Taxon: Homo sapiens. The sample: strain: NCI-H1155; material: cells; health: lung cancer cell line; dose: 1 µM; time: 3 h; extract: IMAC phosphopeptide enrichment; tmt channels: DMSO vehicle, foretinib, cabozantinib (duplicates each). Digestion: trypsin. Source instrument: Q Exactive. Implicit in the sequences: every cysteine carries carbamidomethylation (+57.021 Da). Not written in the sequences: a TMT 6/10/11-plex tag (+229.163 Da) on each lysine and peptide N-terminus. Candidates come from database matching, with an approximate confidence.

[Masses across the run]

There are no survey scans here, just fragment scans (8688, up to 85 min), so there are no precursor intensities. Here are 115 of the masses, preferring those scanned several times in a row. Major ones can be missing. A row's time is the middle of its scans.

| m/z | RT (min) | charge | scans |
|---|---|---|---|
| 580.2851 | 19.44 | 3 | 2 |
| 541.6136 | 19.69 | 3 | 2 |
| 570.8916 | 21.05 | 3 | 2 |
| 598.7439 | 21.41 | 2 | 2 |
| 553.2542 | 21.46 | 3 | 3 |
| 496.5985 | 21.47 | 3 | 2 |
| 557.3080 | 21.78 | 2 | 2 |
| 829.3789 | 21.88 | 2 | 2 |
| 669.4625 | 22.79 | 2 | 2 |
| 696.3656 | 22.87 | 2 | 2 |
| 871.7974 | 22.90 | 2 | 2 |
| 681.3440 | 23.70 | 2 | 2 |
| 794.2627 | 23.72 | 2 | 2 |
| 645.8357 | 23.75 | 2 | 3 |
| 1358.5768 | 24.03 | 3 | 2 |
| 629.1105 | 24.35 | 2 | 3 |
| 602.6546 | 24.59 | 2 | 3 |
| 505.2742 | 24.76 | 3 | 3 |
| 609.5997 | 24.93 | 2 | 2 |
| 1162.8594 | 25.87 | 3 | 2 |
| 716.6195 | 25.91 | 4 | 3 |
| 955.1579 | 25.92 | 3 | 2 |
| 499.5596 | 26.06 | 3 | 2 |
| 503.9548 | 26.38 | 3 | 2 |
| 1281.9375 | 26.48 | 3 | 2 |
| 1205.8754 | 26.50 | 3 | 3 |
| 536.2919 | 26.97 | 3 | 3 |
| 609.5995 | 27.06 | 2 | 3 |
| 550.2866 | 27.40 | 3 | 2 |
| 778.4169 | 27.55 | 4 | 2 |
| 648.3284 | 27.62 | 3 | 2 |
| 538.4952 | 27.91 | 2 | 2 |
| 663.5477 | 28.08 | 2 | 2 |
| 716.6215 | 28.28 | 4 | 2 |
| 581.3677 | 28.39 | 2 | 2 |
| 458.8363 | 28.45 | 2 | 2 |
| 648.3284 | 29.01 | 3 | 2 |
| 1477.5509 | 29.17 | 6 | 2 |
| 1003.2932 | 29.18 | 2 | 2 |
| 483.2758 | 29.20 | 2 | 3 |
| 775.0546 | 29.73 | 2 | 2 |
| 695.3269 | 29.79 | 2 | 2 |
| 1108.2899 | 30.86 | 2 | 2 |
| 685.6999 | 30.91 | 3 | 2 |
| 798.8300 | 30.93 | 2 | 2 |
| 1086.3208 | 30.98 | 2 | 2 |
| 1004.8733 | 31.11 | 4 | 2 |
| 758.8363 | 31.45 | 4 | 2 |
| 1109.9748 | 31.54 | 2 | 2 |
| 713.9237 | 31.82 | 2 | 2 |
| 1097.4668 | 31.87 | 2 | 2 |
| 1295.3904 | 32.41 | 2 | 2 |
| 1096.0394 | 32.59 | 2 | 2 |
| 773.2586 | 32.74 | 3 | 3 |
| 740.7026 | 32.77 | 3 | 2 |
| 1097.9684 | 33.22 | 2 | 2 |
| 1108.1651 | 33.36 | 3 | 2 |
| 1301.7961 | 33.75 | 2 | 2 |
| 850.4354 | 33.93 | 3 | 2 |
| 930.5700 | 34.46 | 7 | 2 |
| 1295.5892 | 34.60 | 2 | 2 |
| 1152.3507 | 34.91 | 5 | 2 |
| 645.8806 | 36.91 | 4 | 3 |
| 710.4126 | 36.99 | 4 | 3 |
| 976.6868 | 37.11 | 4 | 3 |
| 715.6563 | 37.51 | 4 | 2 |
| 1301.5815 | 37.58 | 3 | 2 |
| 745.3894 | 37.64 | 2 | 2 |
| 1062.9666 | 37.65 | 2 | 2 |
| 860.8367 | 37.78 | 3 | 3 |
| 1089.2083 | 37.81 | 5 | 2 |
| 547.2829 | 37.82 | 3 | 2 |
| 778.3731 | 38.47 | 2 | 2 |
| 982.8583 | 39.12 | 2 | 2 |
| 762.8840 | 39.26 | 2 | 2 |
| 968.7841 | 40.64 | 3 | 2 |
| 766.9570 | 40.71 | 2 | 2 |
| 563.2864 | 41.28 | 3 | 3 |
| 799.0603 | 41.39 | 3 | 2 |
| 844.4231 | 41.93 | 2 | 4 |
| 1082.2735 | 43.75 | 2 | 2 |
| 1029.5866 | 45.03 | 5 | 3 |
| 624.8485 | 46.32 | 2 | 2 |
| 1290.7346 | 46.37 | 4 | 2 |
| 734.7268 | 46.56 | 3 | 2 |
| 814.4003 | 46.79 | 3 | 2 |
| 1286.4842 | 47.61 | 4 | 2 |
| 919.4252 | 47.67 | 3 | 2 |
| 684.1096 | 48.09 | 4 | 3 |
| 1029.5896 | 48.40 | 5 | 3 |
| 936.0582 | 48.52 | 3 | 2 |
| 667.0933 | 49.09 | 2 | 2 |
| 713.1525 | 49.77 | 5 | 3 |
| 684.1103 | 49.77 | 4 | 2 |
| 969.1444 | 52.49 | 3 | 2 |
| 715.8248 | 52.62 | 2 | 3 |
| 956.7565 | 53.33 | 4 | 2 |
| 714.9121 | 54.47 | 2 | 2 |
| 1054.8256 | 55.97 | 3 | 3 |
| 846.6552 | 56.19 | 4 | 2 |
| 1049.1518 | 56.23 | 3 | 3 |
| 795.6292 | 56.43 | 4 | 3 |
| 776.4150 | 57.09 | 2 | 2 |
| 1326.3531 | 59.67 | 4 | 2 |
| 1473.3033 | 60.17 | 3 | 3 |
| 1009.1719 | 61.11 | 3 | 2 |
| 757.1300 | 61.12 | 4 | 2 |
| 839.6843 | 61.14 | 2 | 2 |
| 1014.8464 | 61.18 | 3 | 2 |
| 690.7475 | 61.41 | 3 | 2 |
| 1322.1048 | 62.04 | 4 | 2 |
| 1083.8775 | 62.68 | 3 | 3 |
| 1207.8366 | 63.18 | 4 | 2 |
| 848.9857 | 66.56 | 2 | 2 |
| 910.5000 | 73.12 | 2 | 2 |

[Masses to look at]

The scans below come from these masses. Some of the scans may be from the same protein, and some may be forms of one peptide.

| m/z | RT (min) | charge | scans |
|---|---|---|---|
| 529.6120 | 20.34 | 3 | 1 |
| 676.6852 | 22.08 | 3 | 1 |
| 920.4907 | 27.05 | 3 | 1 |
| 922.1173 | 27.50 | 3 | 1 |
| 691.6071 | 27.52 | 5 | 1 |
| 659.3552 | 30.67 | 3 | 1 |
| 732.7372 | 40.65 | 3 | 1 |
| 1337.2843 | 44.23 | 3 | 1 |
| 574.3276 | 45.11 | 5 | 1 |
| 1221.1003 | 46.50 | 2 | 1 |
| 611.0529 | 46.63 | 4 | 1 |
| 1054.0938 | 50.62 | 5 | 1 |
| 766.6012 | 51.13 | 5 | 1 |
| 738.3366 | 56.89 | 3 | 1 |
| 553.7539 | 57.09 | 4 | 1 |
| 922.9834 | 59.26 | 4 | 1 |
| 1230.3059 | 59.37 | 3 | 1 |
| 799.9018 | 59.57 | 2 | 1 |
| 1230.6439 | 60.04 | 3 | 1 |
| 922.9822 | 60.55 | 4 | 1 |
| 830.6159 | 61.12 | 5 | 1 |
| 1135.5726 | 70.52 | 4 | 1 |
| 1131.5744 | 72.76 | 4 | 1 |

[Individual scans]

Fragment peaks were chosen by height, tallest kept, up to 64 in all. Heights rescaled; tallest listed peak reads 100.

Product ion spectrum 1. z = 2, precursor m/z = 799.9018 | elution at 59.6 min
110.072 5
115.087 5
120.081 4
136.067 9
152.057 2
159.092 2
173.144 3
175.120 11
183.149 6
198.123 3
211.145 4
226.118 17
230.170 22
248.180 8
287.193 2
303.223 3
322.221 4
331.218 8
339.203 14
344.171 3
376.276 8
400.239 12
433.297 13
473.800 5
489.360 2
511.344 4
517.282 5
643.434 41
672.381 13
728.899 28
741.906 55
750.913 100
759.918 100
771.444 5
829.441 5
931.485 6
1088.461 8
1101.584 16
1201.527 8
Assignments:
| m/z | ion |
|---|---|
| 175.120 | y1 |
| 672.381 | y5 |
| 771.444 | y6 |
| 931.485 | y7 |
| 1101.584 | y9 |
| 331.218 | b1 |
| 344.171 | y2-NH3 |
| 400.239 | b2-H3PO4 |
| 829.441 | b6-H3PO4 |
| 303.223 | a1 |
| 750.913 | parent-H3PO4^2+ |
| 159.092 | immonium W |
| 230.170 | tag ion |
Best match: TS(+79.97)GLCVPLTWR
How sure: firm, 98%
Lower-ranked matches: nothing close
From: CD320 antigen (CD320, Q9NPF0)

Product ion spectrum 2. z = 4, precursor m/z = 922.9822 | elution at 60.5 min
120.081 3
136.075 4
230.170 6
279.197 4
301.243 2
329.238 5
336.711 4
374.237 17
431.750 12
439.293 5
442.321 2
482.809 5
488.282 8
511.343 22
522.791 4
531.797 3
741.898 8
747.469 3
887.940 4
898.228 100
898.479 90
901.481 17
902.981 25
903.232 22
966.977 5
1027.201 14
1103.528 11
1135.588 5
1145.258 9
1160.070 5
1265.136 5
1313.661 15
Assignments:
| m/z | ion |
|---|---|
| 747.469 | y5 |
| 374.237 | y5^2+ |
| 431.750 | y6^2+ |
| 1135.588 | y9 |
| 887.940 | y14^2+ |
| 966.977 | y16^2+ |
| 1103.528 | y19^2+ |
| 1160.070 | y20^2+ |
| 1265.136 | y22^2+ |
| 1313.661 | y23^2+ |
| 1027.201 | y27^3+ |
| 329.238 | b1 |
| 442.321 | b2 |
| 488.282 | b6^2+ |
| 531.797 | b7^2+ |
| 511.343 | b3-H3PO4 |
| 439.293 | b6-H3PO4^2+ |
| 482.809 | b7-H3PO4^2+ |
| 522.791 | b7-H2O^2+ |
| 301.243 | a1 |
| 898.228 | parent-H3PO4^4+ |
| 120.081 | immonium F |
| 136.075 | immonium Y |
| 230.170 | tag ion |
| 898.479 | parent-H3PO4^4+ M+1 |
Best match: VLS(+79.97)PLRSPPLIGSESAYESFLSADDKASGR selected as M+1
How sure: good, 90%
Lower-ranked matches: nothing close
From: Microtubule-associated protein 1B (MAP1B, P46821)

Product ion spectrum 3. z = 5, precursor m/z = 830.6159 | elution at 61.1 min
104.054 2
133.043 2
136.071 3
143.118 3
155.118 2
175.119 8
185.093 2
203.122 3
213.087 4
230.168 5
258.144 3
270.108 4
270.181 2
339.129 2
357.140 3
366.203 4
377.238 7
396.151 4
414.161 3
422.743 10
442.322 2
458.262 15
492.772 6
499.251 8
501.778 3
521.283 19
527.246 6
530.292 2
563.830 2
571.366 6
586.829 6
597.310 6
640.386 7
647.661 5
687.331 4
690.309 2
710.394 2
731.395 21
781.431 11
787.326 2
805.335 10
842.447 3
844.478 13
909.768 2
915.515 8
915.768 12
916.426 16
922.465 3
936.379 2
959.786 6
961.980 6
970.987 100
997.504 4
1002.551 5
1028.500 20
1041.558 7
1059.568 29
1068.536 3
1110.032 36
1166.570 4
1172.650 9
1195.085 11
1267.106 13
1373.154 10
Assignments:
| m/z | ion |
|---|---|
| 175.119 | y1 |
| 597.310 | y5 |
| 710.394 | y6 |
| 781.431 | y7 |
| 997.504 | y9 |
| 499.251 | y9^2+ |
| 1068.536 | y10 |
| 842.447 | y13^2+ |
| 922.465 | y14^2+ |
| 970.987 | y15^2+ |
| 647.661 | y15^3+ |
| 1028.500 | y16^2+ |
| 1110.032 | y17^2+ |
| 1166.570 | y18^2+ |
| 1195.085 | y19^2+ |
| 1267.106 | y21^2+ |
| 1373.154 | y23^2+ |
| 915.768 | y23^3+ |
| 442.322 | b2 |
| 571.366 | b3 |
| 731.395 | b4 |
| 844.478 | b5 |
| 915.515 | b6 |
| 1002.551 | b7 |
| 1059.568 | b8 |
| 1172.650 | b9 |
| 961.980 | y15-H2O^2+ |
| 1041.558 | b8-H2O |
| 185.093 | internal PD-CO |
| 213.087 | internal PD |
| 258.144 | internal SGI |
| 270.108 | internal PDG |
| 270.181 | internal GIV |
| 357.140 | internal PDGS |
| 414.161 | internal PDGSG |
| 527.246 | internal PDGSGI |
| 104.054 | immonium M |
| 133.043 | immonium C(cam) |
| 230.168 | tag ion |
Best match: VLECLASGIVMPDGSGIYDPCEKEATDAIGHLDR selected as M+2
How sure: firm, 99%
Lower-ranked matches: nothing close
From: Interleukin enhancer-binding factor 3 (ILF3, Q12906)

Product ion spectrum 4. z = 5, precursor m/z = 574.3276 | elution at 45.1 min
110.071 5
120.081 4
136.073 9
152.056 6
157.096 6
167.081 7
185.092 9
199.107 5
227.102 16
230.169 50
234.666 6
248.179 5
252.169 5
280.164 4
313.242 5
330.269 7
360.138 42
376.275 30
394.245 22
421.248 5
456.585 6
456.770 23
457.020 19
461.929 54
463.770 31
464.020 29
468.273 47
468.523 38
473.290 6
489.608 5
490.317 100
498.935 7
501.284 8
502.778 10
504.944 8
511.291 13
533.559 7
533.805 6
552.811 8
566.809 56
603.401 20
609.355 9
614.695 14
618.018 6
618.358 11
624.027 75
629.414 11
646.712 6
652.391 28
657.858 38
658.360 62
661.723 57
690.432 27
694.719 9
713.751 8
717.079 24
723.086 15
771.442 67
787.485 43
Assignments:
| m/z | ion |
|---|---|
| 376.275 | y1 |
| 490.317 | y2 |
| 603.401 | y3 |
| 690.432 | y4 |
| 787.485 | y5 |
| 394.245 | y5^2+ |
| 629.414 | y7^2+ |
| 421.248 | b5^2+ |
| 502.778 | b6^2+ |
| 566.809 | b7^2+ |
| 473.290 | y2-NH3 |
| 657.858 | b9-H3PO4^2+ |
| 136.073 | immonium Y |
| 230.169 | tag ion |
| 658.360 | b9-H3PO4^2+ M+1 |
Best match: MRIPNYQLS(+79.97)PTKLPSINK
How sure: firm, 98%
Lower-ranked matches: nothing close
From: Nibrin (NBN, O60934)

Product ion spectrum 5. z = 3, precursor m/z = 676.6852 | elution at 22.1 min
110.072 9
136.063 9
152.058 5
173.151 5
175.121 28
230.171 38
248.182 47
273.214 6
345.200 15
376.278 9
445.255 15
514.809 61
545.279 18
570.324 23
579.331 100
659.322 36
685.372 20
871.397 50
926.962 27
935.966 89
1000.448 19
Assignments:
| m/z | ion |
|---|---|
| 175.121 | y1 |
| 445.255 | y4 |
| 514.809 | y7^2+ |
| 579.331 | y8^2+ |
| 685.372 | y10^2+ |
| 345.200 | b1 |
| 545.279 | b3 |
| 659.322 | b4 |
| 871.397 | b6 |
| 1000.448 | b7 |
| 570.324 | y8-H2O^2+ |
| 230.171 | tag ion |
Best match: DAENPDEPKEGVNR
How sure: firm, 99%
Lower-ranked matches: nothing close
From: Rab3 GTPase-activating protein non-catalytic subunit (RAB3GAP2, Q9H2M9)

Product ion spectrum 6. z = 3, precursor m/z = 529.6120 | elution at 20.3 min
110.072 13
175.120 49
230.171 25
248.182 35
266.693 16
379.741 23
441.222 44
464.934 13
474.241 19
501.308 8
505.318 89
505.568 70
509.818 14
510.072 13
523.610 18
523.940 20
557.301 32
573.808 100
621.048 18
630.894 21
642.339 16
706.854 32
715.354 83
Assignments:
| m/z | ion |
|---|---|
| 175.120 | y1 |
| 441.222 | y3 |
| 557.301 | y7^2+ |
| 474.241 | b2 |
| 573.808 | b6^2+ |
| 642.339 | b7^2+ |
| 706.854 | b8^2+ |
| 523.610 | parent-H2O^3+ |
| 523.940 | parent-NH3^3+ |
| 110.072 | immonium H |
| 230.171 | tag ion |
Best match: EDAKEDHER
How sure: good, 95%
Lower-ranked matches: nothing close
From: Nuclear pore complex protein Nup107 (NUP107, P57740)

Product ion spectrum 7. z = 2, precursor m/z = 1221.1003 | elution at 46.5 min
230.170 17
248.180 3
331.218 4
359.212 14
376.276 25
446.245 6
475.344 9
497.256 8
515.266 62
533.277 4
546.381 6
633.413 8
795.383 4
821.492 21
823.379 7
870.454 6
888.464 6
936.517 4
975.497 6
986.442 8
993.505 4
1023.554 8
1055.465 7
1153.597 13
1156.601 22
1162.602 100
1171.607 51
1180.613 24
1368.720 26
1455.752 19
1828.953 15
Assignments:
| m/z | ion |
|---|---|
| 376.276 | y1 |
| 475.344 | y2 |
| 546.381 | y3 |
| 633.413 | y4 |
| 821.492 | y6 |
| 936.517 | y7 |
| 1023.554 | y8 |
| 1368.720 | y11 |
| 1455.752 | y12 |
| 1828.953 | y15 |
| 359.212 | b1 |
| 446.245 | b2 |
| 823.379 | b5 |
| 986.442 | b6 |
| 1153.597 | y9-NH3 |
| 515.266 | b3-H3PO4 |
| 888.464 | b6-H3PO4 |
| 975.497 | b7-H3PO4 |
| 1055.465 | b7-H2O |
| 331.218 | a1 |
| 795.383 | a5 |
| 230.170 | tag ion |
Best match: ESS(+79.97)PLYSPTFSDSTSAVK
How sure: firm, 99%
Lower-ranked matches: nothing close
From: Microtubule-associated protein 1B (MAP1B, P46821)

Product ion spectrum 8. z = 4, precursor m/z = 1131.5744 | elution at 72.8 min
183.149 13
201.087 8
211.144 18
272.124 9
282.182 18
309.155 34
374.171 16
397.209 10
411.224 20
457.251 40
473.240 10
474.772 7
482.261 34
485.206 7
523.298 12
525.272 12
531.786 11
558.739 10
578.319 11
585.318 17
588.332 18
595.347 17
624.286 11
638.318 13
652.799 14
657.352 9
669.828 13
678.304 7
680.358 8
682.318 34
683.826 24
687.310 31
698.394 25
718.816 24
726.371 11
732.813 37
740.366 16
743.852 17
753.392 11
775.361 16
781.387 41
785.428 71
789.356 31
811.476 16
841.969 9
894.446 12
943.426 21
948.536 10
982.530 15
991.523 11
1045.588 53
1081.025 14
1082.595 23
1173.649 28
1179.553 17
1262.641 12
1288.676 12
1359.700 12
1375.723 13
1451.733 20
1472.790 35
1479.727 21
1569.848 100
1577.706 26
Assignments:
| m/z | ion |
|---|---|
| 457.251 | y4 |
| 698.394 | y6 |
| 811.476 | y7 |
| 948.536 | y8 |
| 474.772 | y8^2+ |
| 1045.588 | y9 |
| 523.298 | y9^2+ |
| 1173.649 | y10 |
| 1288.676 | y11 |
| 1359.700 | y12 |
| 680.358 | y12^2+ |
| 1472.790 | y13 |
| 1569.848 | y14 |
| 785.428 | y14^2+ |
| 841.969 | y15^2+ |
| 1082.595 | y20^2+ |
| 1375.723 | y25^2+ |
| 588.332 | b3 |
| 624.286 | b8^2+ |
| 652.799 | b9^2+ |
| 732.813 | b10^2+ |
| 1577.706 | b11 |
| 789.356 | b11^2+ |
| 943.426 | b14^2+ |
| 1179.553 | b18^2+ |
| 657.352 | b4-H3PO4 |
| 485.206 | b6-H2O^2+ |
| 558.739 | b7-H2O^2+ |
| 683.826 | b10-H3PO4^2+ |
| 1479.727 | b11-H3PO4 |
| 740.366 | b11-H3PO4^2+ |
| 894.446 | b14-H3PO4^2+ |
| 1081.025 | b17-H3PO4^2+ |
| 183.149 | internal IP-CO |
| 201.087 | internal AE |
| 211.144 | internal IP |
| 272.124 | internal AEA |
| 282.182 | internal PLA |
| 309.155 | internal PPN |
| 374.171 | internal PFE |
| 397.209 | internal PLAD |
| 411.224 | internal PLAE |
| 473.240 | internal PFEV |
| 482.261 | internal PLAEA |
| 595.347 | internal PLAEAI |
| 682.318 | internal PPNPFE |
Best match: RSDS(+79.97)MTFLGCIPPNPFEVPLAEAIPLADQPHLLQPNAR selected as M+2
How sure: tentative, 50%
Lower-ranked matches: RSDSMT(+79.97)FLGCIPPNPFEVPLAEAIPLADQPHLLQPNAR selected as M+2 [tentative, 50%]
The site of the modification is ambiguous.
From: E3 ubiquitin-protein ligase UBR5 (UBR5, O95071)

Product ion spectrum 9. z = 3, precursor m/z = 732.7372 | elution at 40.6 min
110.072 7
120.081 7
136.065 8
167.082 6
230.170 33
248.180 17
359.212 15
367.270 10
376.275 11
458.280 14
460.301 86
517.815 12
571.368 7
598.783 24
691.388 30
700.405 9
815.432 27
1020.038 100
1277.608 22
Assignments:
| m/z | ion |
|---|---|
| 376.275 | y1 |
| 367.270 | y2^2+ |
| 460.301 | y4^2+ |
| 517.815 | y5^2+ |
| 691.388 | y8^2+ |
| 359.212 | b1 |
| 458.280 | b2 |
| 571.368 | b3 |
| 700.405 | b4 |
| 815.432 | b5 |
| 1277.608 | b9 |
| 120.081 | immonium F |
| 230.170 | tag ion |
Best match: EVLEDFAEDGEKK
How sure: firm, 99%
Lower-ranked matches: nothing close
From: Dynamin-like GTPase OPA1, mitochondrial (OPA1, O60313)

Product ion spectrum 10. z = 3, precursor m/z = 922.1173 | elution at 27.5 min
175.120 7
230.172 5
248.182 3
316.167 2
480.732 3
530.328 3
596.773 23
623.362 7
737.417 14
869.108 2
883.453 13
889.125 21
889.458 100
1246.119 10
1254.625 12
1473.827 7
Assignments:
| m/z | ion |
|---|---|
| 175.120 | y1 |
| 316.167 | y5^2+ |
| 480.732 | y8^2+ |
| 530.328 | b5^2+ |
| 623.362 | b7^2+ |
| 1473.827 | b9 |
| 737.417 | b9^2+ |
| 596.773 | y10-H3PO4^2+ |
| 1246.119 | b18-H3PO4^2+ |
| 889.125 | parent-H3PO4^3+ |
| 230.172 | tag ion |
| 889.458 | parent-H3PO4^3+ M+1 |
Best match: LKTEEGEIDYS(+79.97)AEEGENRR selected as M+1
How sure: good, 90%
Lower-ranked matches: nothing close
From: Heterogeneous nuclear ribonucleoprotein L-like (HNRNPLL, Q8WVV9)

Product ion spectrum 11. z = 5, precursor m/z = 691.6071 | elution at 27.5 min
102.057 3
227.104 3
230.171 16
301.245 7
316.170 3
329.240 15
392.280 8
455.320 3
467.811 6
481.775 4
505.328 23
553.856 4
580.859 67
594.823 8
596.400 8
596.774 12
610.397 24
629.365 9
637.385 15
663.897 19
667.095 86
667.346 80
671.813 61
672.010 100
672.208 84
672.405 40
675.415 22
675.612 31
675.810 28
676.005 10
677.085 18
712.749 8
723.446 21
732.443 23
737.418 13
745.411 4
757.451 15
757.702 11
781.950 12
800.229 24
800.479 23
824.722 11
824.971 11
Assignments:
| m/z | ion |
|---|---|
| 467.811 | y4^2+ |
| 580.859 | y6^2+ |
| 745.411 | y13^3+ |
| 329.240 | b1 |
| 392.280 | b3^2+ |
| 505.328 | b5^2+ |
| 553.856 | b6^2+ |
| 610.397 | b7^2+ |
| 723.446 | b9^2+ |
| 677.085 | b12^3+ |
| 663.897 | y8-H3PO4^2+ |
| 301.245 | a1 |
| 671.813 | parent-H3PO4^5+ |
| 230.171 | tag ion |
| 672.010 | parent-H3PO4^5+ M+1 |
| 672.208 | parent-H3PO4^5+ M+2 |
| 672.405 | parent-H3PO4^5+ M+3 |
Best match: VPKPEPIPEPKEPS(+79.97)PEKNSK selected as M+1
How sure: fair, 80%
Lower-ranked matches: something else [speculative, 20%]
From: Serine/arginine repetitive matrix protein 1 (SRRM1, Q8IYB3), if the peptide is right

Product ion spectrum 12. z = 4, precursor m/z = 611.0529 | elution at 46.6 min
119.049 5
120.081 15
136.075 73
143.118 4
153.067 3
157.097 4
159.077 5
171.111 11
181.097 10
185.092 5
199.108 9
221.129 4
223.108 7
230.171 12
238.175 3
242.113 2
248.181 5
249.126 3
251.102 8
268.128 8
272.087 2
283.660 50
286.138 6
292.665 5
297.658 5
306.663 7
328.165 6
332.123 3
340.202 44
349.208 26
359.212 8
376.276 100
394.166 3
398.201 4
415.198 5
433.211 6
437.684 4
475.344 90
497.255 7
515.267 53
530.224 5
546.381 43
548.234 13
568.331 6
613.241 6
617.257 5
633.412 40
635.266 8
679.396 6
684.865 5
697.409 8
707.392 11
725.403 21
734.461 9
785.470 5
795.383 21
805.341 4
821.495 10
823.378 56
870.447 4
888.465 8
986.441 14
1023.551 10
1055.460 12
The same neutral mass as scan 7, at another charge and at about the same time. Recurring here: that scan's b5, b6, y1, y2, y3, y4, y6 and y8.
Assignments:
| m/z | ion |
|---|---|
| 376.276 | y1 |
| 475.344 | y2 |
| 238.175 | y2^2+ |
| 546.381 | y3 |
| 633.412 | y4 |
| 734.461 | y5 |
| 821.495 | y6 |
| 1023.551 | y8 |
| 684.865 | y11^2+ |
| 359.212 | b1 |
| 613.241 | b3 |
| 823.378 | b5 |
| 986.441 | b6 |
| 515.267 | b3-H3PO4 |
| 725.403 | b5-H3PO4 |
| 888.465 | b6-H3PO4 |
| 1055.460 | b7-H2O |
| 795.383 | a5 |
| 157.097 | internal SP-CO |
| 159.077 | internal SA |
| 181.097 | internal PT-H2O |
| 185.092 | internal SP |
| 199.108 | internal PT |
| 221.129 | internal TF-CO |
| 223.108 | internal YS-CO |
| 249.126 | internal TF |
| 251.102 | internal YS |
| 268.128 | internal SPT-H2O |
| 286.138 | internal SPT |
| 548.234 | internal PTFSD |
| 635.266 | internal PTFSDS |
| 120.081 | immonium F |
| 136.075 | immonium Y |
| 230.171 | tag ion |
Best match: ESS(+79.97)PLYSPTFSDSTSAVK
How sure: fair, 65%
Lower-ranked matches: ES(+79.97)SPLYSPTFSDSTSAVK [speculative, 35%]
The site of the modification is ambiguous.
From: Microtubule-associated protein 1B (MAP1B, P46821)

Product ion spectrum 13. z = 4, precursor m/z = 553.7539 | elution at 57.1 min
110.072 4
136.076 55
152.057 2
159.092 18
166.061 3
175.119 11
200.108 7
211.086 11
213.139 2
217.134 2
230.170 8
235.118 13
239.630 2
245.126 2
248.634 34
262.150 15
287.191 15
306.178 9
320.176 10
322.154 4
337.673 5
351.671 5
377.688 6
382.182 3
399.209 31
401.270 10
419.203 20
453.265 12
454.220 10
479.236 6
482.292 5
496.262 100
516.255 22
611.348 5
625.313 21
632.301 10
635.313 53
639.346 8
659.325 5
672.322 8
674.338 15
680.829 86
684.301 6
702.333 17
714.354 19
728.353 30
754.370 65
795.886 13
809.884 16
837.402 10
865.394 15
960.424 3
Assignments:
| m/z | ion |
|---|---|
| 175.119 | y1 |
| 262.150 | y2 |
| 399.209 | y3 |
| 200.108 | y3^2+ |
| 496.262 | y4 |
| 248.634 | y4^2+ |
| 659.325 | y5 |
| 960.424 | y7 |
| 632.301 | y9^2+ |
| 680.829 | y10^2+ |
| 454.220 | y10^3+ |
| 287.191 | b1 |
| 684.301 | b9^2+ |
| 245.126 | y2-NH3 |
| 382.182 | y3-NH3 |
| 479.236 | y4-NH3 |
| 239.630 | y4-H2O^2+ |
| 672.322 | y10-NH3^2+ |
| 453.265 | b3-H3PO4 |
| 639.346 | b4-H3PO4 |
| 754.370 | b5-H3PO4 |
| 635.313 | b9-H3PO4^2+ |
| 728.353 | b10-H3PO4^2+ |
| 809.884 | b11-H3PO4^2+ |
| 235.118 | internal PH |
| 419.203 | internal FRD |
| 516.255 | internal DPFR |
| 702.333 | internal PFRDW |
| 865.394 | internal PFRDWY |
| 110.072 | immonium H |
| 136.076 | immonium Y |
| 159.092 | immonium W |
| 230.170 | tag ion |
Best match: GPS(+79.97)WDPFRDWYPHSR
How sure: firm, 99%
Lower-ranked matches: nothing close
From: Heat shock protein beta-1 (HSPB1, P04792)

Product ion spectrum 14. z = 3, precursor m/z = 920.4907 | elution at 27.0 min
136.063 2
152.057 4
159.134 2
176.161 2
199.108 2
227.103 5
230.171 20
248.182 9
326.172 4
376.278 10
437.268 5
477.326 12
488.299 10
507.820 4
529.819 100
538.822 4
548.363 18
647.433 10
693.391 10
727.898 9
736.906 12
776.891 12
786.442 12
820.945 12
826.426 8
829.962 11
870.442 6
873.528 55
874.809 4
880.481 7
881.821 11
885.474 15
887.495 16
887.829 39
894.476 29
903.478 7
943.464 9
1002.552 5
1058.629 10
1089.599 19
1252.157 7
Assignments:
| m/z | ion |
|---|---|
| 376.278 | y1 |
| 477.326 | y2 |
| 548.363 | y3 |
| 647.433 | y4 |
| 873.528 | y6 |
| 437.268 | y6^2+ |
| 1089.599 | y8 |
| 488.299 | b5^2+ |
| 943.464 | b13^2+ |
| 1058.629 | b6-H3PO4 |
| 529.819 | b6-H3PO4^2+ |
| 693.391 | b9-H3PO4^2+ |
| 736.906 | b10-H3PO4^2+ |
| 776.891 | b10-H2O^2+ |
| 786.442 | b11-H3PO4^2+ |
| 826.426 | b11-H2O^2+ |
| 829.962 | b12-H3PO4^2+ |
| 894.476 | b13-H3PO4^2+ |
| 887.495 | parent-H3PO4^3+ |
| 199.108 | internal PT |
| 227.103 | internal EP |
| 326.172 | internal PEV |
| 230.171 | tag ion |
| 887.829 | parent-H3PO4^3+ M+1 |
Best match: TSKAET(+79.97)PTESVSEPEVATK selected as M+1
How sure: good, 95%
Lower-ranked matches: nothing close
From: DNA ligase 1 (LIG1, P18858)

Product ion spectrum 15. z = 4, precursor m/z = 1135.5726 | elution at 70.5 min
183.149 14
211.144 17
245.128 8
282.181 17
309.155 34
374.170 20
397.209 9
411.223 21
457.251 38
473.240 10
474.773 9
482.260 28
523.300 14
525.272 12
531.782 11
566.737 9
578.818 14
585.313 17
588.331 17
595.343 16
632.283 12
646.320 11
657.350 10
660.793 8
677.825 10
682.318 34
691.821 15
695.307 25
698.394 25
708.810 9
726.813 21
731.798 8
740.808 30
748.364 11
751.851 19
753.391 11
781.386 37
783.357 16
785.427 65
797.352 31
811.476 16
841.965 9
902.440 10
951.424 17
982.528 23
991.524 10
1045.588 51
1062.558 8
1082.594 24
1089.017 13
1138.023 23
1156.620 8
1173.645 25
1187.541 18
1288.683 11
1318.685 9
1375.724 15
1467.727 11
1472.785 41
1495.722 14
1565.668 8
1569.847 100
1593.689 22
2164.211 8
Assignments:
| m/z | ion |
|---|---|
| 457.251 | y4 |
| 585.313 | y5 |
| 698.394 | y6 |
| 811.476 | y7 |
| 474.773 | y8^2+ |
| 1045.588 | y9 |
| 523.300 | y9^2+ |
| 1173.645 | y10 |
| 1288.683 | y11 |
| 1472.785 | y13 |
| 1569.847 | y14 |
| 785.427 | y14^2+ |
| 841.965 | y15^2+ |
| 2164.211 | y20 |
| 1082.594 | y20^2+ |
| 1375.724 | y25^2+ |
| 588.331 | b3 |
| 632.283 | b8^2+ |
| 660.793 | b9^2+ |
| 740.808 | b10^2+ |
| 1593.689 | b11 |
| 797.352 | b11^2+ |
| 951.424 | b14^2+ |
| 1138.023 | b17^2+ |
| 1187.541 | b18^2+ |
| 1156.620 | y10-NH3 |
| 578.818 | y10-NH3^2+ |
| 657.350 | b4-H3PO4 |
| 566.737 | b7-H2O^2+ |
| 691.821 | b10-H3PO4^2+ |
| 731.798 | b10-H2O^2+ |
| 1495.722 | b11-H3PO4 |
| 748.364 | b11-H3PO4^2+ |
| 902.440 | b14-H3PO4^2+ |
| 1089.017 | b17-H3PO4^2+ |
| 183.149 | internal IP-CO |
| 211.144 | internal IP |
| 245.128 | internal PF |
| 282.181 | internal PLA |
| 309.155 | internal PPN |
| 374.170 | internal PFE |
| 397.209 | internal PLAD |
| 411.223 | internal PLAE |
| 473.240 | internal PFEV |
| 482.260 | internal PLAEA |
| 595.343 | internal PLAEAI |
| 682.318 | internal PPNPFE |
Best match: RSDS(+79.97)M(+15.99)TFLGCIPPNPFEVPLAEAIPLADQPHLLQPNAR selected as M+2
How sure: tentative, 55%
Lower-ranked matches: RSDSM(+15.99)T(+79.97)FLGCIPPNPFEVPLAEAIPLADQPHLLQPNAR selected as M+2 [tentative, 40%]
The site of the modification is ambiguous.
From: E3 ubiquitin-protein ligase UBR5 (UBR5, O95071)

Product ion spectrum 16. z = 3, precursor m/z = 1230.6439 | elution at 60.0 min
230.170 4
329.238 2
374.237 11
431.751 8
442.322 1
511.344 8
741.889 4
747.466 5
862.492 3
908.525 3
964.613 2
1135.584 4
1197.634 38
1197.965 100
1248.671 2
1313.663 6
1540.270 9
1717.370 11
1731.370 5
Assignments:
| m/z | ion |
|---|---|
| 747.466 | y5 |
| 374.237 | y5^2+ |
| 862.492 | y6 |
| 431.751 | y6^2+ |
| 1135.584 | y9 |
| 1248.671 | y10 |
| 741.889 | y12^2+ |
| 1313.663 | y23^2+ |
| 329.238 | b1 |
| 442.322 | b2 |
| 511.344 | b3-H3PO4 |
| 964.613 | b7-H3PO4 |
| 908.525 | b16-H3PO4^2+ |
| 230.170 | tag ion |
Best match: VLS(+79.97)PLRSPPLIGSESAYESFLSADDKASGR selected as M+2
How sure: fair, 75%
Lower-ranked matches: VLSPLRS(+79.97)PPLIGSESAYESFLSADDKASGR selected as M+2 [speculative, 15%]
The site of the modification is ambiguous.
From: Microtubule-associated protein 1B (MAP1B, P46821)

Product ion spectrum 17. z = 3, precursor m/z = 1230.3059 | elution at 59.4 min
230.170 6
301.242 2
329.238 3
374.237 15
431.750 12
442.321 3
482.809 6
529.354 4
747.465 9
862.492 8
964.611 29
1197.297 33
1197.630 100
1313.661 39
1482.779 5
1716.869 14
Assignments:
| m/z | ion |
|---|---|
| 747.465 | y5 |
| 374.237 | y5^2+ |
| 862.492 | y6 |
| 431.750 | y6^2+ |
| 1482.779 | y12 |
| 1313.661 | y23^2+ |
| 329.238 | b1 |
| 442.321 | b2 |
| 529.354 | b3 |
| 964.611 | b7-H3PO4 |
| 482.809 | b7-H3PO4^2+ |
| 301.242 | a1 |
| 230.170 | tag ion |
Best match: VLSPLRS(+79.97)PPLIGSESAYESFLSADDKASGR selected as M+1
How sure: tentative, 55%
Lower-ranked matches: something else [tentative, 45%]
From: Microtubule-associated protein 1B (MAP1B, P46821), if the peptide is right

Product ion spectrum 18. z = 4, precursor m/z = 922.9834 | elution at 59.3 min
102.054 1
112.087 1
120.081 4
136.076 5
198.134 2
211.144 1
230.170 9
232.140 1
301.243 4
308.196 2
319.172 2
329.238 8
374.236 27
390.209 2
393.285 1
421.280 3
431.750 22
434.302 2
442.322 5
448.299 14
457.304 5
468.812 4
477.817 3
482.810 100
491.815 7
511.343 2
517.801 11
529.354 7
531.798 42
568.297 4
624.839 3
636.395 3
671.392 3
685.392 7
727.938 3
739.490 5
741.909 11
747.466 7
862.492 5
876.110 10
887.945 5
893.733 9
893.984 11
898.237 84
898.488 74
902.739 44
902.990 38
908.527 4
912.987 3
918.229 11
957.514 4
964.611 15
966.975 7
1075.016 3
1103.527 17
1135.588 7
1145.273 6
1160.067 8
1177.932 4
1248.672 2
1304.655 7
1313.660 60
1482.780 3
Assignments:
| m/z | ion |
|---|---|
| 232.140 | y2 |
| 319.172 | y3 |
| 390.209 | y4 |
| 747.466 | y5 |
| 374.236 | y5^2+ |
| 862.492 | y6 |
| 431.750 | y6^2+ |
| 1135.588 | y9 |
| 568.297 | y9^2+ |
| 1248.672 | y10 |
| 624.839 | y10^2+ |
| 1482.780 | y12 |
| 887.945 | y14^2+ |
| 966.975 | y16^2+ |
| 1075.016 | y18^2+ |
| 1103.527 | y19^2+ |
| 1160.067 | y20^2+ |
| 1313.660 | y23^2+ |
| 876.110 | y23^3+ |
| 329.238 | b1 |
| 442.322 | b2 |
| 529.354 | b3 |
| 739.490 | b5 |
| 448.299 | b6^2+ |
| 531.798 | b7^2+ |
| 685.392 | b10^2+ |
| 957.514 | b16^2+ |
| 1304.655 | y23-H2O^2+ |
| 511.343 | b3-H2O |
| 964.611 | b7-H3PO4 |
| 482.810 | b7-H3PO4^2+ |
| 912.987 | b15-H2O^2+ |
| 908.527 | b16-H3PO4^2+ |
| 301.243 | a1 |
| 898.237 | parent-H3PO4^4+ |
| 918.229 | parent-H2O^4+ |
| 211.144 | internal PL |
| 308.196 | internal PPL |
| 421.280 | internal PPLI |
| 102.054 | immonium E |
| 112.087 | immonium R-NH3 |
| 120.081 | immonium F |
| 136.076 | immonium Y |
| 230.170 | tag ion |
| 898.488 | parent-H3PO4^4+ M+1 |
Best match: VLSPLRS(+79.97)PPLIGSESAYESFLSADDKASGR selected as M+1
How sure: firm, 99%
Lower-ranked matches: nothing close
From: Microtubule-associated protein 1B (MAP1B, P46821)

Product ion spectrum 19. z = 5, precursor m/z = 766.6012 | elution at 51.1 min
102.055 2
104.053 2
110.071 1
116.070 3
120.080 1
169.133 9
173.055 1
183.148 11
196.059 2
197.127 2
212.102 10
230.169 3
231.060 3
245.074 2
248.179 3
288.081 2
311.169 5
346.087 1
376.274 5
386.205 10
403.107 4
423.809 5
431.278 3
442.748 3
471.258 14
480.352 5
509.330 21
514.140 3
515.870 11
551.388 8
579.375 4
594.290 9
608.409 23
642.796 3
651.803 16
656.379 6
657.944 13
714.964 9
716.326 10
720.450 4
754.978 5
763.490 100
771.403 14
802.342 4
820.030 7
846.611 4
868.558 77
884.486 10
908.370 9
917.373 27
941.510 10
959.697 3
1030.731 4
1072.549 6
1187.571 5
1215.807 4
Assignments:
| m/z | ion |
|---|---|
| 376.274 | y1 |
| 846.611 | y3 |
| 423.809 | y3^2+ |
| 959.697 | y4 |
| 480.352 | y4^2+ |
| 1030.731 | y5 |
| 515.870 | y5^2+ |
| 551.388 | y6^2+ |
| 1215.807 | y7 |
| 608.409 | y7^2+ |
| 657.944 | y8^2+ |
| 714.964 | y9^2+ |
| 763.490 | y10^2+ |
| 509.330 | y10^3+ |
| 820.030 | y11^2+ |
| 868.558 | y12^2+ |
| 579.375 | y12^3+ |
| 754.978 | y10-NH3^2+ |
| 656.379 | b4-CH4SO |
| 771.403 | b5-CH4SO |
| 884.486 | b6-CH4SO |
| 941.510 | b7-CH4SO |
| 1072.549 | b8-CH4SO |
| 1187.571 | b9-CH4SO |
| 169.133 | internal PV-CO |
| 173.055 | internal GD |
| 197.127 | internal PV |
| 212.102 | internal PN |
| 231.060 | internal DD |
| 245.074 | internal ED |
| 288.081 | internal GDD |
| 311.169 | internal PNV |
| 346.087 | internal DDD |
| 403.107 | internal GDDD |
| 102.055 | immonium E |
| 104.053 | immonium M |
| 230.169 | tag ion |
Best match: TM(+15.99)LEDLGMDDEGDDDPVPLPNVNAAILKK
How sure: tentative, 55%
Lower-ranked matches: TMLEDLGM(+15.99)DDEGDDDPVPLPNVNAAILKK [speculative, 35%]
The site of the modification is ambiguous.
From: S-phase kinase-associated protein 1 (SKP1, P63208)

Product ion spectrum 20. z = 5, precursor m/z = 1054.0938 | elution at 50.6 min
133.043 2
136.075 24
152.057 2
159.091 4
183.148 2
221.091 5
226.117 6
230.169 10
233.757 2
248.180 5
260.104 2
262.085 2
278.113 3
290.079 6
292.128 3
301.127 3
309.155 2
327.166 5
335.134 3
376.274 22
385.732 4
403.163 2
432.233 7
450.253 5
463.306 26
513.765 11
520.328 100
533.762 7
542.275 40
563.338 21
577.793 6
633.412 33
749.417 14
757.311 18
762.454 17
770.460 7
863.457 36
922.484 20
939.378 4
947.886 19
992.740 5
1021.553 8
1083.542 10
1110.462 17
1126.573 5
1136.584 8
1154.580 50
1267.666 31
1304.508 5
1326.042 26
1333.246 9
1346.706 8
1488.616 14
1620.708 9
Assignments:
| m/z | ion |
|---|---|
| 376.274 | y1 |
| 463.306 | y2 |
| 520.328 | y3 |
| 633.412 | y4 |
| 762.454 | y5 |
| 922.484 | y6 |
| 1021.553 | y7 |
| 1136.584 | y8 |
| 1346.706 | y10 |
| 450.253 | b2 |
| 563.338 | b3 |
| 749.417 | b4 |
| 863.457 | b5 |
| 1083.542 | b7 |
| 1154.580 | b8 |
| 1267.666 | b9 |
| 221.091 | internal YG |
| 226.117 | internal PQ |
| 260.104 | internal VC |
| 262.085 | internal CE-CO |
| 278.113 | internal NY |
| 290.079 | internal CE |
| 292.128 | internal YGA |
| 301.127 | internal WN |
| 309.155 | internal PQT-H2O |
| 327.166 | internal PQT |
| 335.134 | internal NYG |
| 403.163 | internal CEI |
| 757.311 | internal PQTWED |
| 133.043 | immonium C(cam) |
| 136.075 | immonium Y |
| 159.091 | immonium W |
| 230.169 | tag ion |
Best match: GYIWNYGAIPQTWEDPGHNDKHTGCCGDNDPIDVCEIGSK selected as M+3
How sure: speculative, 30%
Lower-ranked matches: GYIWNYGAIPQTWEDPGHNDKHTGCCGDN(+0.98)DPIDVCEIGSK selected as M+2 [speculative, 25%]; GYIWNYGAIPQTWEDPGHN(+0.98)DKHTGCCGDNDPIDVCEIGSK selected as M+2 [speculative, 25%]; GYIWNYGAIPQ(+0.98)TWEDPGHNDKHTGCCGDNDPIDVCEIGSK selected as M+2 [speculative, 5%]
Either deamidation, or the instrument picked a heavier isotope.
From: Inorganic pyrophosphatase (PPA1, Q15181)

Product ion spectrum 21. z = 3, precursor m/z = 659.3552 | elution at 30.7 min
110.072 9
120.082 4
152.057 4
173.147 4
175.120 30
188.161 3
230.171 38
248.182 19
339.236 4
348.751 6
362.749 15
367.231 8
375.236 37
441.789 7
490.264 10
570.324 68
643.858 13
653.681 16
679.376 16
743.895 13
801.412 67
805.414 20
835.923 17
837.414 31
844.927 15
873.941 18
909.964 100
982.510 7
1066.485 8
Assignments:
| m/z | ion |
|---|---|
| 175.120 | y1 |
| 375.236 | y3 |
| 490.264 | y4 |
| 837.414 | y7 |
| 1066.485 | y9 |
| 805.414 | y11^2+ |
| 367.231 | b1 |
| 362.749 | b2^2+ |
| 570.324 | b5^2+ |
| 643.858 | b6^2+ |
| 679.376 | b7^2+ |
| 743.895 | b8^2+ |
| 801.412 | b9^2+ |
| 844.927 | b10^2+ |
| 835.923 | b10-H2O^2+ |
| 339.236 | a1 |
| 653.681 | parent-NH3^3+ |
| 110.072 | immonium H |
| 120.082 | immonium F |
| 230.171 | tag ion |
Best match: HKWNDFAEDSLR
How sure: firm, 99%
Lower-ranked matches: nothing close
From: Dynamin-like GTPase OPA1, mitochondrial (OPA1, O60313)

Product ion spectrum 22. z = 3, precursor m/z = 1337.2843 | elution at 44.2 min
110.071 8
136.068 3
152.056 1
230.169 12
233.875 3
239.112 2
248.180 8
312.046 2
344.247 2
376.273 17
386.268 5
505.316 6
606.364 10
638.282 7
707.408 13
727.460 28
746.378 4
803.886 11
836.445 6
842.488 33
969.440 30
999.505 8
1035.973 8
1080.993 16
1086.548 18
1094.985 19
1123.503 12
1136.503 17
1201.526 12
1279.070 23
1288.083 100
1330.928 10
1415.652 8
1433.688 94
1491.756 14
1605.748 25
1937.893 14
Assignments:
| m/z | ion |
|---|---|
| 376.273 | y1 |
| 505.316 | y2 |
| 606.364 | y3 |
| 707.408 | y4 |
| 836.445 | y5 |
| 999.505 | y6 |
| 1086.548 | y7 |
| 1433.688 | y10 |
| 1605.748 | y12 |
| 1035.973 | y17^2+ |
| 1201.526 | y20^2+ |
| 386.268 | b1 |
| 727.460 | b4 |
| 842.488 | b5 |
| 1491.756 | b11 |
| 746.378 | b11^2+ |
| 803.886 | b12^2+ |
| 1937.893 | b15 |
| 969.440 | b15^2+ |
| 1094.985 | b18^2+ |
| 1288.083 | b22^2+ |
| 1415.652 | y10-H2O |
| 1136.503 | b19-H2O^2+ |
| 1279.070 | b22-H2O^2+ |
| 1330.928 | parent-NH3^3+ |
| 239.112 | internal HT |
| 110.071 | immonium H |
| 230.169 | tag ion |
Best match: RLLDDISNGYDDSEDGGHTLGDPSYSYETTEK selected as M+2
How sure: firm, 99%
Lower-ranked matches: nothing close
From: Microtubule-associated protein 1B (MAP1B, P46821)

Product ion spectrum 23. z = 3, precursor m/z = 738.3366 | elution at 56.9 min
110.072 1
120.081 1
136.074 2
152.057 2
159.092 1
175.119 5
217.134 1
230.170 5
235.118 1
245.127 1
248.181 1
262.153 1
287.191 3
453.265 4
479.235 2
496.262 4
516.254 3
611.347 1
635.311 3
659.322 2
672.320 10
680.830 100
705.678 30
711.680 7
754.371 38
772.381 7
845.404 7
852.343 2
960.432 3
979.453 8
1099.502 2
Assignments:
| m/z | ion |
|---|---|
| 175.119 | y1 |
| 262.153 | y2 |
| 496.262 | y4 |
| 659.322 | y5 |
| 845.404 | y6 |
| 960.432 | y7 |
| 680.830 | y10^2+ |
| 287.191 | b1 |
| 852.343 | b5 |
| 245.127 | y2-NH3 |
| 479.235 | y4-NH3 |
| 1099.502 | y8-NH3 |
| 672.320 | y10-NH3^2+ |
| 453.265 | b3-H3PO4 |
| 754.371 | b5-H3PO4 |
| 635.311 | b9-H3PO4^2+ |
| 235.118 | internal PH |
| 516.254 | internal DPFR |
| 110.072 | immonium H |
| 120.081 | immonium F |
| 136.074 | immonium Y |
| 159.092 | immonium W |
| 230.170 | tag ion |
Best match: GPS(+79.97)WDPFRDWYPHSR selected as M+1
How sure: firm, 99%
Lower-ranked matches: nothing close
From: Heat shock protein beta-1 (HSPB1, P04792)

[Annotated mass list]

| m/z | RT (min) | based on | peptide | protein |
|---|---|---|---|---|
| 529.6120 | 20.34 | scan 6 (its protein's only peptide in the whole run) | EDAKEDHER | NUP107 (rests on one peptide) |
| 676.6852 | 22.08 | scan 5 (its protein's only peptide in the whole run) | DAENPDEPKEGVNR | RAB3GAP2 (rests on one peptide) |
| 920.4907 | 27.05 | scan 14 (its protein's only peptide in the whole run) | TSKAET(+79.97)PTESVSEPEVATK selected as M+1 | LIG1 (rests on one peptide) |
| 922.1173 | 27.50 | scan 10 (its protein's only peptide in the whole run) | LKTEEGEIDYS(+79.97)AEEGENRR selected as M+1 | HNRNPLL (rests on one peptide) |
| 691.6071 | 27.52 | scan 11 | VPKPEPIPEPKEPS(+79.97)PEKNSK selected as M+1 (uncertain) | SRRM1, if the peptide is right |
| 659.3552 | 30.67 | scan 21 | HKWNDFAEDSLR | OPA1 |
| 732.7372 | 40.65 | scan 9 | EVLEDFAEDGEKK | OPA1 |
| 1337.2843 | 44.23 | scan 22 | RLLDDISNGYDDSEDGGHTLGDPSYSYETTEK selected as M+2 | MAP1B |
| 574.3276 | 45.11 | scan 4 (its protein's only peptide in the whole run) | MRIPNYQLS(+79.97)PTKLPSINK | NBN (rests on one peptide) |
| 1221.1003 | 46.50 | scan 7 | ESS(+79.97)PLYSPTFSDSTSAVK | MAP1B |
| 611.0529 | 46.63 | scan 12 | ESS(+79.97)PLYSPTFSDSTSAVK (site uncertain) | MAP1B |
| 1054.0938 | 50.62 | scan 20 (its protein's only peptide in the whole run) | GYIWNYGAIPQTWEDPGHNDKHTGCCGDNDPIDVCEIGSK selected as M+3 (uncertain) | PPA1 (rests on one peptide) |
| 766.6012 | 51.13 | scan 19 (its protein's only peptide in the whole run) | TM(+15.99)LEDLGMDDEGDDDPVPLPNVNAAILKK (site uncertain) | SKP1 (rests on one peptide) |
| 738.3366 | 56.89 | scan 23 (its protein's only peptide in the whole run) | GPS(+79.97)WDPFRDWYPHSR selected as M+1 | HSPB1 (rests on one peptide) |
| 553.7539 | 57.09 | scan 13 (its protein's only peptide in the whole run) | GPS(+79.97)WDPFRDWYPHSR | HSPB1 (rests on one peptide) |
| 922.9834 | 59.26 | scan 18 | VLSPLRS(+79.97)PPLIGSESAYESFLSADDKASGR selected as M+1 | MAP1B |
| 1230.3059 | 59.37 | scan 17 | VLSPLRS(+79.97)PPLIGSESAYESFLSADDKASGR selected as M+1 (uncertain) | MAP1B, if the peptide is right |
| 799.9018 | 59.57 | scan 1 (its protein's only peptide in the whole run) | TS(+79.97)GLCVPLTWR | CD320 (rests on one peptide) |
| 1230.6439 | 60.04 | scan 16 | VLS(+79.97)PLRSPPLIGSESAYESFLSADDKASGR selected as M+2 (site uncertain) | MAP1B |
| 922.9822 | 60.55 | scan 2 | VLS(+79.97)PLRSPPLIGSESAYESFLSADDKASGR selected as M+1 | MAP1B |
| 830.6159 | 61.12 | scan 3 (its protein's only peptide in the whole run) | VLECLASGIVMPDGSGIYDPCEKEATDAIGHLDR selected as M+2 | ILF3 (rests on one peptide) |
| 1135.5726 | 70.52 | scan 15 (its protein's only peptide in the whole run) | RSDS(+79.97)M(+15.99)TFLGCIPPNPFEVPLAEAIPLADQPHLLQPNAR selected as M+2 (site uncertain) | UBR5 (rests on one peptide) |
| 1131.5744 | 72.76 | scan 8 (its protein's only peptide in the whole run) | RSDS(+79.97)MTFLGCIPPNPFEVPLAEAIPLADQPHLLQPNAR selected as M+2 (site uncertain) | UBR5 (rests on one peptide) |

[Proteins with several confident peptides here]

- Scans 2, 7, 12, 16, 18 and 22: 3 peptides of Microtubule-associated protein 1B (MAP1B, P46821). These scans cover residues 1394-1423, 1791-1808 and 1982-2013 of its 2468 residues. Scan 17 may belong here too.
- Scans 9 and 21: 2 peptides of Dynamin-like GTPase OPA1, mitochondrial (OPA1, O60313). These scans cover residues 712-723 and 912-924 of its 960 residues.